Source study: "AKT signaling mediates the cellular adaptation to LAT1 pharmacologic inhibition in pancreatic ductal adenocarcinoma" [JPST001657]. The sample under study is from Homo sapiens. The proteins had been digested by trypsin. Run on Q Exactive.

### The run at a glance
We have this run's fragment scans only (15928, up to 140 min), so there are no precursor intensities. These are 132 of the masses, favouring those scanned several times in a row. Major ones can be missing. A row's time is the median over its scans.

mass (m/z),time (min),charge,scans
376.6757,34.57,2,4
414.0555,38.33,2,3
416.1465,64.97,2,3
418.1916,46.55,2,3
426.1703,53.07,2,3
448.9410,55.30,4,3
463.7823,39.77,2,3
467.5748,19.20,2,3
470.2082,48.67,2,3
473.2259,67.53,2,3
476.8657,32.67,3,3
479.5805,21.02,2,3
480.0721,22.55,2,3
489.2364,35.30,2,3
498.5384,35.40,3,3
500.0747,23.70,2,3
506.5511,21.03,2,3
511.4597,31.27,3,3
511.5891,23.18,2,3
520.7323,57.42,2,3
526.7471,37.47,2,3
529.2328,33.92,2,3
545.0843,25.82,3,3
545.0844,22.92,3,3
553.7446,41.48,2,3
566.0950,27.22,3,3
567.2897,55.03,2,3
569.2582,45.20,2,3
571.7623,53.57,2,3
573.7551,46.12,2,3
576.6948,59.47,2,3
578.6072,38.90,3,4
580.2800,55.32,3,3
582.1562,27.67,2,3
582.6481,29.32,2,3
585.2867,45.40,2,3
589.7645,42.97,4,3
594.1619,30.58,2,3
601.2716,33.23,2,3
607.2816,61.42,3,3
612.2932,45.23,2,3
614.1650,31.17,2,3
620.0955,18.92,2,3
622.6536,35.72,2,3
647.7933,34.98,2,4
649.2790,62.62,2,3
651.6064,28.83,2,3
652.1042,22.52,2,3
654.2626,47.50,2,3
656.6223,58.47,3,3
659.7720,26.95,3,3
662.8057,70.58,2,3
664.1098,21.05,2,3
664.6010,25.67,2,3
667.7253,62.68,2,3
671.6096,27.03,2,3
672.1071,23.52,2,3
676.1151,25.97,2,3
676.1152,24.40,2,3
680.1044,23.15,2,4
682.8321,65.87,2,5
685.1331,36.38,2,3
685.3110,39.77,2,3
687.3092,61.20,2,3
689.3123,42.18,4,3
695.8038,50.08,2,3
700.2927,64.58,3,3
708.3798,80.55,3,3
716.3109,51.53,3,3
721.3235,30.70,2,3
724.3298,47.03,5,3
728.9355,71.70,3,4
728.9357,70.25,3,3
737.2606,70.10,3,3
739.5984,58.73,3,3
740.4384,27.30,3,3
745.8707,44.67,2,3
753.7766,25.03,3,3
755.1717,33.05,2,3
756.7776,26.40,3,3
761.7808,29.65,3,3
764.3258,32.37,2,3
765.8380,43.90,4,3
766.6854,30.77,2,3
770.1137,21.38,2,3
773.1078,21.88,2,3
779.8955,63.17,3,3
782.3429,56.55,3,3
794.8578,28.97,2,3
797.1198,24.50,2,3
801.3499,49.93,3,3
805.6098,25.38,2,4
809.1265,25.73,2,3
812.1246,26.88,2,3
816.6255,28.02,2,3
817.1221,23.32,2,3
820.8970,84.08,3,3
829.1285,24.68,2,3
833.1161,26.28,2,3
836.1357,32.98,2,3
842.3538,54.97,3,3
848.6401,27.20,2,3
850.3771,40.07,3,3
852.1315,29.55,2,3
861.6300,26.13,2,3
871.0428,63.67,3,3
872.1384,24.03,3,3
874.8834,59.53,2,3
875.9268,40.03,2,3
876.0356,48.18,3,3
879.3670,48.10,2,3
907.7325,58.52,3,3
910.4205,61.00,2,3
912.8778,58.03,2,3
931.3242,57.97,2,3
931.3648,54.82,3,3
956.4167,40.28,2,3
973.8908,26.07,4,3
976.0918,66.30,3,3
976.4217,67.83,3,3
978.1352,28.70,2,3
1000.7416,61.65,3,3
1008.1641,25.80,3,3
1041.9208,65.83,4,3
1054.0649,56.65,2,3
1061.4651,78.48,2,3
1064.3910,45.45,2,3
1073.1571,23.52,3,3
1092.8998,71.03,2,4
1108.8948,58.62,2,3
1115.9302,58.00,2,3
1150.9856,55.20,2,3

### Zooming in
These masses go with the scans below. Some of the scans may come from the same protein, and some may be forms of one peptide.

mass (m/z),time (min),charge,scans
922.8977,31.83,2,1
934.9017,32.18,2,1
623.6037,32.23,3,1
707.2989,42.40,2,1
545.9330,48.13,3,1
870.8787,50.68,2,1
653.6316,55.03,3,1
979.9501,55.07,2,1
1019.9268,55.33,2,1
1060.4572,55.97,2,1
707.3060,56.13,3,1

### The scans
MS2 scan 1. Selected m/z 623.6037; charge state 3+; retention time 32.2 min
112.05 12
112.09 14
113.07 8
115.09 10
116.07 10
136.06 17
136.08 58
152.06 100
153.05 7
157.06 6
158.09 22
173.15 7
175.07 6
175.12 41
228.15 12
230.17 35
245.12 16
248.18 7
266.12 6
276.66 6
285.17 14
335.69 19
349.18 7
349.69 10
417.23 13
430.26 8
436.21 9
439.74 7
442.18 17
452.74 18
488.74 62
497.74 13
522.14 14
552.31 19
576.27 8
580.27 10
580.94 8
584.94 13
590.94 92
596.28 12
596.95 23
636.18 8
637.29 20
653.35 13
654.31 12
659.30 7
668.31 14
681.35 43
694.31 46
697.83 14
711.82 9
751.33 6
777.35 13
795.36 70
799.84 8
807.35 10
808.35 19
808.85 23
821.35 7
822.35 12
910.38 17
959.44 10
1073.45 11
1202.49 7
What each peak is: parent-H3PO4^3 at 590.94; y9 at 795.36; b7-H3PO4^2 at 488.74; Y immonium at 136.08; y8 at 694.31; y1 at 175.12; tag ion at 230.17; y1-NH3 at 158.09; y7 at 637.29; y10 at 910.38; y2-NH3 at 245.12; b4-H3PO4^2 at 285.17; R-NH3 immonium at 112.09; b12-H3PO4^2 at 668.31; y9-H2O at 777.35; b10-H3PO4^2 at 596.28; y11 at 1073.45; b5-H3PO4^2 at 349.69; y6 at 580.27; b13-H3PO4^2 at 711.82; y4 at 436.21; y12 at 1202.49; y3 at 349.18; internal SS-H2O at 157.06; internal SS at 175.07
Plausible peptides:
1) [TMT6plex]-GGS[Phospho]REYDTGGGSSSSR (confidence 0.99)

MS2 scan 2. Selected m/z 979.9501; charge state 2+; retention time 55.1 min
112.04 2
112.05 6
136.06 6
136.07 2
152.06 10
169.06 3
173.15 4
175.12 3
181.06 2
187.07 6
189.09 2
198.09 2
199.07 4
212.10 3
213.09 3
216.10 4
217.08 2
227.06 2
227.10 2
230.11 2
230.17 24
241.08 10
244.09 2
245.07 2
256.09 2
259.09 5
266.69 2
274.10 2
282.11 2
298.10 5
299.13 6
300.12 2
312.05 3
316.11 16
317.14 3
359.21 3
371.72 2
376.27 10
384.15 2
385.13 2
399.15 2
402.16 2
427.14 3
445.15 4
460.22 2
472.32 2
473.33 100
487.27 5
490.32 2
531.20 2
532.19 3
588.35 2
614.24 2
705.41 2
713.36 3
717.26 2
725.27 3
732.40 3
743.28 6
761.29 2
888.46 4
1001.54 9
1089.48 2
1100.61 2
What each peak is: y2 at 473.33; tag ion at 230.17; b3 at 316.11; b2-H2O at 241.08; y1 at 376.27; y8-H3PO4 at 1001.54; internal EG at 187.07; internal SQT-H2O at 299.13; b7-H2O at 743.28; b3-H2O at 298.10; b2 at 259.09; internal SQ at 216.10; b4 at 445.15; internal ES-H2O at 199.07; y7-H3PO4 at 888.46; internal QT-H2O at 212.10; internal DP at 213.09; internal SQT at 317.14; b5 at 532.19; b4-H2O at 427.14; y5 at 732.40; internal EG-H2O at 169.06; internal SDP at 300.12; internal GES at 274.10; y9-H3PO4 at 1100.61; y3 at 588.35; internal ES at 217.08; internal SDP-H2O at 282.11; internal ES-CO at 189.09; internal QT at 230.11; internal SQ-H2O at 198.09; internal GES-H2O at 256.09; internal GESQ at 402.16; b7 at 761.29
Plausible peptides:
1) [Acetyl]-SEGESQTVLS[Phospho]SGSDPK[TMT6plex] (confidence 0.45)
2) [Acetyl]-SEGESQTVLSS[Phospho]GSDPK[TMT6plex] (confidence 0.45)
The fragments leave the site open.

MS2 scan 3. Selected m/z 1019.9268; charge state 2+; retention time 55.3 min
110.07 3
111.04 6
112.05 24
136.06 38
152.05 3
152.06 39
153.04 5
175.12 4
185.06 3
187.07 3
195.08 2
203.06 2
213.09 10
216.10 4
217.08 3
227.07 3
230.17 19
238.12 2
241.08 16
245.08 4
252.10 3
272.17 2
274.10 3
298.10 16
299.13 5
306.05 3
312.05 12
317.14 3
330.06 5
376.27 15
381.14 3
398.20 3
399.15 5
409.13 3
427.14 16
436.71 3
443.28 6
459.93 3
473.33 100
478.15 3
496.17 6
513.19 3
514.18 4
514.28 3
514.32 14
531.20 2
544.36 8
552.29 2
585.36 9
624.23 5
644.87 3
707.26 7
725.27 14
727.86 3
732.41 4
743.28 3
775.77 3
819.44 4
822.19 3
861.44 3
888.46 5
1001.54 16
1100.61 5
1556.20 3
What each peak is: y2 at 473.33; tag ion at 230.17; b4-H3PO4 at 427.14; b3-H3PO4 at 298.10; b2-H3PO4 at 241.08; y8-H3PO4 at 1001.54; y1 at 376.27; y9-H3PO4 at 1100.61; internal SQT-H2O at 299.13; y7-H3PO4 at 888.46; b5-H3PO4 at 514.18; y5 at 732.41; y6 at 819.44; b7-H3PO4 at 743.28; internal SQT at 317.14; internal GES at 274.10
Plausible peptides:
1) [Acetyl]-S[Phospho]EGESQTVLS[Phospho]SGSDPK[TMT6plex] (confidence 0.95)
2) [Acetyl]-S[Phospho]EGESQTVLSS[Phospho]GSDPK[TMT6plex] (confidence 0.05)
The fragments leave the site open.

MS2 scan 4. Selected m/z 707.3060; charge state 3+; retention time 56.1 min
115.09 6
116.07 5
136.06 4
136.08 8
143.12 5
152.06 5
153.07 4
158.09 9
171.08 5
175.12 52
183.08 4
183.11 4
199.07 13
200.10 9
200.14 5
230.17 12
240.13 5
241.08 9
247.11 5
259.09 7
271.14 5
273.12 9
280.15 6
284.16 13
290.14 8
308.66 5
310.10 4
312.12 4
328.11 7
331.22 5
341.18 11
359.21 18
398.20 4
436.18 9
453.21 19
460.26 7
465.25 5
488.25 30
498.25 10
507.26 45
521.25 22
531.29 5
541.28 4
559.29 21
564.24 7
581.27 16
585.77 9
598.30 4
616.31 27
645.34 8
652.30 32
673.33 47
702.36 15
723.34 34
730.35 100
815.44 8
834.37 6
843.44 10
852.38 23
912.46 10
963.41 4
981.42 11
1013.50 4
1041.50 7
What each peak is: b6 at 730.35; y1 at 175.12; b5 at 673.33; y6 at 723.34; y5 at 652.30; b2 at 488.25; b4 at 616.31; y7 at 852.38; b3 at 559.29; y3 at 453.21; b1 at 359.21; y4 at 581.27; a6 at 702.36; tag ion at 230.17; y8 at 981.42; b7 at 843.44; b8-H3PO4 at 912.46; internal EE-H2O at 241.08; internal AQ at 200.10; y1-NH3 at 158.09; y3-NH3 at 436.18; y2-NH3 at 273.12; a7 at 815.44; y2 at 290.14; Y immonium at 136.08; a5 at 645.34; y4-NH3 at 564.24; internal EE at 259.09; b9-H3PO4 at 1041.50; a2 at 460.26; y7-H2O at 834.37; internal AAQ at 271.14; a3 at 531.29; a1 at 331.22; y8-H2O at 963.41; b4-H2O at 598.30; b3-H2O at 541.28
Plausible peptides:
1) [TMT6plex]-EEAGGGIS[Phospho]EEEAAQYDR (confidence 0.99)

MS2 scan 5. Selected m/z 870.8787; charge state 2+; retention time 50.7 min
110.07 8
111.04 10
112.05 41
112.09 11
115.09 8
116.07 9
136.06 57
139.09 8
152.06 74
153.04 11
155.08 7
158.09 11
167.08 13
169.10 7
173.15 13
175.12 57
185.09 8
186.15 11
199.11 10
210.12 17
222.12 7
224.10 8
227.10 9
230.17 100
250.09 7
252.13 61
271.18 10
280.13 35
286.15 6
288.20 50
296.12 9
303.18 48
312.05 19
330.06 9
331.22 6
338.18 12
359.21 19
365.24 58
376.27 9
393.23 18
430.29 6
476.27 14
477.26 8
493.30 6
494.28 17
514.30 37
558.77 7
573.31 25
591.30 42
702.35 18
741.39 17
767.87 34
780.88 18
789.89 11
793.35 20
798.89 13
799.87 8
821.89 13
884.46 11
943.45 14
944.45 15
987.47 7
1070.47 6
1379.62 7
What each peak is: tag ion at 230.17; y1 at 175.12; y2 at 303.18; b3 at 573.31; b1 at 359.21; b4 at 702.35; parent-H3PO4^2 at 821.89; b6-H3PO4 at 884.46; R-NH3 immonium at 112.09; y1-NH3 at 158.09; a2 at 430.29; a1 at 331.22; y9-H3PO4 at 1070.47; y2-NH3 at 286.15
Plausible peptides:
1) [TMT6plex]-EVDEIS[Phospho]PEDDQR (confidence 0.99)

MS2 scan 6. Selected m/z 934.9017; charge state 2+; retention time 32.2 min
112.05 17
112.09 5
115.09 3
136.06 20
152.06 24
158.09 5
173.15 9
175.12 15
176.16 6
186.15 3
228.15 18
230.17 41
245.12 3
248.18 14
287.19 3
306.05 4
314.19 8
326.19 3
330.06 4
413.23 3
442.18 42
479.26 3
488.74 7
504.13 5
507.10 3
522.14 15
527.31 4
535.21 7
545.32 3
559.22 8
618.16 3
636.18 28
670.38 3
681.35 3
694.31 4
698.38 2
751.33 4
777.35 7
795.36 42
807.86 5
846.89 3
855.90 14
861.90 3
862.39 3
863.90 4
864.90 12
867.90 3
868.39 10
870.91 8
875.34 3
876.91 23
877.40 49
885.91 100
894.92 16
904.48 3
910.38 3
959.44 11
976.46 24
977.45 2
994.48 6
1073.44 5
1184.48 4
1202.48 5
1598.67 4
The same neutral mass as scan 1, in a different charge state and at about the same time. Shared peaks include scan 1's y1, y8, y9, y10, y11 and y12.
What each peak is: parent-H3PO4^2 at 885.91; y9 at 795.36; tag ion at 230.17; b7-H3PO4 at 976.46; y1 at 175.12; y9-H2O at 777.35; y1-NH3 at 158.09; R-NH3 immonium at 112.09; y12 at 1202.48; y11 at 1073.44; y8 at 694.31; y12-H2O at 1184.48; y2-NH3 at 245.12; y10 at 910.38; b1 at 287.19; b3-H3PO4 at 413.23; b5-H3PO4 at 698.38
Plausible peptides:
1) [TMT6plex]-GGS[Phospho]REYDTGGGSSSSR (confidence 0.99)

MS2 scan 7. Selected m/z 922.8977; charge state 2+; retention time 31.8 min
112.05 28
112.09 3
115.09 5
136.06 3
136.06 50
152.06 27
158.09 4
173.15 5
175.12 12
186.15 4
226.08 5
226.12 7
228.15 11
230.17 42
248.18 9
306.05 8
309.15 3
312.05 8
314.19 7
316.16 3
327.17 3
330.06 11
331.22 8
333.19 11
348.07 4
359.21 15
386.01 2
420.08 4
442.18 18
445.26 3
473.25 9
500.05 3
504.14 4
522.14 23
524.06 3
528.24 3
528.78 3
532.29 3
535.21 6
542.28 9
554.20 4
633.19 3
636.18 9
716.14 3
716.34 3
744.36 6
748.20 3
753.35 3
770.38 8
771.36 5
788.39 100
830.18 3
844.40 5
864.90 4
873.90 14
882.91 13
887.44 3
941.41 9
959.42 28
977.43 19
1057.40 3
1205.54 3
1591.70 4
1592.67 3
What each peak is: y7 at 788.39; tag ion at 230.17; b7-H3PO4 at 959.42; b1 at 359.21; parent-H3PO4^2 at 873.90; y1 at 175.12; y3 at 333.19; b2 at 473.25; b3-H3PO4 at 542.28; y7-H2O at 770.38; a1 at 331.22; y7-NH3 at 771.36; b6-H3PO4 at 844.40; y1-NH3 at 158.09; b7 at 1057.40; y11 at 1205.54; y3-NH3 at 316.16; internal PQT at 327.17; internal PQT-H2O at 309.15; b5-H3PO4 at 716.34; a2 at 445.26; R-NH3 immonium at 112.09
Plausible peptides:
1) [TMT6plex]-ENS[Phospho]SSQDPQTEGTR (confidence 0.90)

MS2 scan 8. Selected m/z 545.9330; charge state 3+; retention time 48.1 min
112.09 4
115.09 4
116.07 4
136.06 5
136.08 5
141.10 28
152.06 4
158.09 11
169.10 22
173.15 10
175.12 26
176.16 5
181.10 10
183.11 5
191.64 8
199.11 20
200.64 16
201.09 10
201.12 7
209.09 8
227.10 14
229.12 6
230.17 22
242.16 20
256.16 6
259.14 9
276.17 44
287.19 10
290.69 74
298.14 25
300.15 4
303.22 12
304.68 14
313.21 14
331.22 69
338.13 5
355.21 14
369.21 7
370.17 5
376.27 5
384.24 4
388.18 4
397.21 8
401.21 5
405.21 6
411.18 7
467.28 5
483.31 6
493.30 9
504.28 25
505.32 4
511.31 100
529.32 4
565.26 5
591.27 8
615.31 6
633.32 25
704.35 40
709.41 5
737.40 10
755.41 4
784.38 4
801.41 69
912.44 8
What each peak is: b3-H3PO4 at 511.31; y7 at 801.41; y2 at 276.17; y6 at 704.35; internal PA-CO at 141.10; y1 at 175.12; internal EPA at 298.14; y4 at 504.28; y5 at 633.32; internal PA at 169.10; tag ion at 230.17; internal PT at 199.11; internal PE at 227.10; y1-NH3 at 158.09; internal PT-H2O at 181.10; b5-H3PO4 at 737.40; internal AE at 201.09; y2-NH3 at 259.14; internal PE-H2O at 209.09; b3-H2O at 591.27; y8-H2O at 912.44; internal PAEV at 397.21; b1 at 411.18; internal EV-CO at 201.12; y3 at 405.21; internal EV at 229.12; y5-H2O at 615.31; y7^2 at 401.21; internal AEV at 300.15; y7-NH3 at 784.38; y3-NH3 at 388.18; R-NH3 immonium at 112.09
Plausible peptides:
1) [TMT6plex]-T[Phospho]PTPEPAEVETR (confidence 0.50)
2) [TMT6plex]-TPT[Phospho]PEPAEVETR (confidence 0.50)
The fragments leave the site open.

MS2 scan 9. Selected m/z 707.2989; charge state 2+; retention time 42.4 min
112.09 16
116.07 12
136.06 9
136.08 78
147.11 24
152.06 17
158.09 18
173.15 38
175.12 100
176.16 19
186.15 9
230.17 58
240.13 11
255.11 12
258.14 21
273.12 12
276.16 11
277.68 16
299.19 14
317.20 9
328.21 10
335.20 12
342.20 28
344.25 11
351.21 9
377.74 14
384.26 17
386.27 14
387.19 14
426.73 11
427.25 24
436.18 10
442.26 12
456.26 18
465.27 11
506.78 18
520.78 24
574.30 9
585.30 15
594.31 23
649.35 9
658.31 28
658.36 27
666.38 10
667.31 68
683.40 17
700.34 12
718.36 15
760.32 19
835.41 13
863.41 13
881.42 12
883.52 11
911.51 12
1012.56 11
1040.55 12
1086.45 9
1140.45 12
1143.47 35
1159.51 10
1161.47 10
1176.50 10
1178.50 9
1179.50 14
What each peak is: y1 at 175.12; Y immonium at 136.08; tag ion at 230.17; parent-H3PO4^2 at 658.31; b2-H3PO4 at 427.25; y6 at 760.32; y1-NH3 at 158.09; R-NH3 immonium at 112.09; b6-H3PO4 at 863.41; y2-NH3 at 273.12; b5-H3PO4 at 700.34; y3-NH3 at 436.18
Plausible peptides:
1) [TMT6plex]-S[Phospho]QESGYYDR (confidence 0.40)
2) [TMT6plex]-SQESGYY[Phospho]DR (confidence 0.25)
3) [TMT6plex]-SQES[Phospho]GYYDR (confidence 0.15)
4) [TMT6plex]-SQESGY[Phospho]YDR (confidence 0.10)
The fragments leave the site open.

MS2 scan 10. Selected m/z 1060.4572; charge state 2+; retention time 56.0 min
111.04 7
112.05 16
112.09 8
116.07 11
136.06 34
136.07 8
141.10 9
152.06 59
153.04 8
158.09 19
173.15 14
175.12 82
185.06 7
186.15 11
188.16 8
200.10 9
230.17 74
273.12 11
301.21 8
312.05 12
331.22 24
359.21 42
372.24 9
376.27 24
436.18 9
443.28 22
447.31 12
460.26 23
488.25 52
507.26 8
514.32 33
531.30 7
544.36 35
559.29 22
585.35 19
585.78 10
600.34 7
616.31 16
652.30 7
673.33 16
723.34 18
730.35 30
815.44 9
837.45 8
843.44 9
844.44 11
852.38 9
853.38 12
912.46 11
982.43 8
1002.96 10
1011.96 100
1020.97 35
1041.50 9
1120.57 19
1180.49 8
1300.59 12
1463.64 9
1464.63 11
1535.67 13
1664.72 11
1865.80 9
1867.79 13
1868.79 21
The same neutral mass as scan 4, in a different charge state and at about the same time. The peaks in common include that scan's b4, b5, b6, b7, y1, y5, y6 and y7.
What each peak is: y1 at 175.12; tag ion at 230.17; b2 at 488.25; b1 at 359.21; b6 at 730.35; a1 at 331.22; a2 at 460.26; b3 at 559.29; y1-NH3 at 158.09; y6 at 723.34; b4 at 616.31; b5 at 673.33; y2-NH3 at 273.12; b8-H3PO4 at 912.46; y14-H3PO4 iso1 at 1464.63; b7 at 843.44; y3-NH3 at 436.18; y14-H3PO4 at 1463.64; y7 at 852.38; b9-H3PO4 at 1041.50; a7 at 815.44; Y immonium at 136.07; R-NH3 immonium at 112.09; y5 at 652.30; a3 at 531.30
Plausible peptides:
1) [TMT6plex]-EEAGGGIS[Phospho]EEEAAQYDR (confidence 0.99)

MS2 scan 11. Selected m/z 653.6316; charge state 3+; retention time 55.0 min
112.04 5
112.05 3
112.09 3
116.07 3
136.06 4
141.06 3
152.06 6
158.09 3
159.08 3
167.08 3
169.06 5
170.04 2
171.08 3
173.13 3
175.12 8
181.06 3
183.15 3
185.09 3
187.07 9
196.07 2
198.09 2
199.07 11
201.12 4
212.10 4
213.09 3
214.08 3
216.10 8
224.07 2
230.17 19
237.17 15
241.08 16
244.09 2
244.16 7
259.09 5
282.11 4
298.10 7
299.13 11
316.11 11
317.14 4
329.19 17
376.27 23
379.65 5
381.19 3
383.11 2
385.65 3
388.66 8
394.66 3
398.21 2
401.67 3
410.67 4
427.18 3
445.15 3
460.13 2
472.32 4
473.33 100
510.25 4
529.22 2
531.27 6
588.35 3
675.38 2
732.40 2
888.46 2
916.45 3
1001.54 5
Compared with scan 3, the neutral mass is about 79.97 Da lighter. Recurring here: scan 3's y1, y2 and y5.
What each peak is: y2 at 473.33; y1 at 376.27; tag ion at 230.17; y4-H2O^2 at 329.19; b2-H2O at 241.08; y2^2 at 237.17; b3 at 316.11; internal SQT-H2O at 299.13; internal EG at 187.07; internal SQ at 216.10; b3-H2O at 298.10; y8-H3PO4 at 1001.54; b2 at 259.09; internal EG-H2O at 169.06; internal TV at 201.12; internal SQT at 317.14; y3 at 588.35; internal DP at 213.09; internal TV-CO at 173.13; internal DP-CO at 185.09; internal EG-CO at 159.08; b4 at 445.15; y7-H3PO4 at 888.46; internal SQ-H2O at 198.09; y5 at 732.40; y4 at 675.38
Plausible peptides:
1) [Acetyl]-SEGESQTVLS[Phospho]SGSDPK[TMT6plex] (confidence 0.50)
2) [Acetyl]-SEGESQTVLSS[Phospho]GSDPK[TMT6plex] (confidence 0.40)
The fragments leave the site open.

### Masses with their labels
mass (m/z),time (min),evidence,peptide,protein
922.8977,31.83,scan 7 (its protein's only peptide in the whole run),[TMT6plex]-ENS[Phospho]SSQDPQTEGTR,PVR (rests on one peptide)
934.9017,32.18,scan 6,[TMT6plex]-GGS[Phospho]REYDTGGGSSSSR,RBM15
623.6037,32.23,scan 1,[TMT6plex]-GGS[Phospho]REYDTGGGSSSSR,RBM15
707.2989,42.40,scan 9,[TMT6plex]-S[Phospho]QESGYYDR (site uncertain),MATR3
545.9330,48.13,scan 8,[TMT6plex]-T[Phospho]PTPEPAEVETR (site uncertain),NRBP1
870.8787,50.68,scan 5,[TMT6plex]-EVDEIS[Phospho]PEDDQR,RBM15
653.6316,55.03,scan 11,[Acetyl]-SEGESQTVLS[Phospho]SGSDPK[TMT6plex] (site uncertain),NRBP1
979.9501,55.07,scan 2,[Acetyl]-SEGESQTVLS[Phospho]SGSDPK[TMT6plex] (site uncertain),NRBP1
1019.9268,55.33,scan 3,[Acetyl]-S[Phospho]EGESQTVLS[Phospho]SGSDPK[TMT6plex] (site uncertain),NRBP1
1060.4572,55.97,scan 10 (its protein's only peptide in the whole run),[TMT6plex]-EEAGGGIS[Phospho]EEEAAQYDR,SAE1 (rests on one peptide)
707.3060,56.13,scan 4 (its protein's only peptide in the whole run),[TMT6plex]-EEAGGGIS[Phospho]EEEAAQYDR,SAE1 (rests on one peptide)

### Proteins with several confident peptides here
- Scans 1, 5 and 6: 2 peptides of RNA-binding protein 15 (RBM15, Q96T37). These scans cover residues 107-122 and 360-371 of its 977 residues.
- Scans 2, 3, 8 and 11: 2 peptides of Nuclear receptor-binding protein (NRBP1, Q9UHY1). These scans cover residues 2-17 and 431-442 of its 535 residues.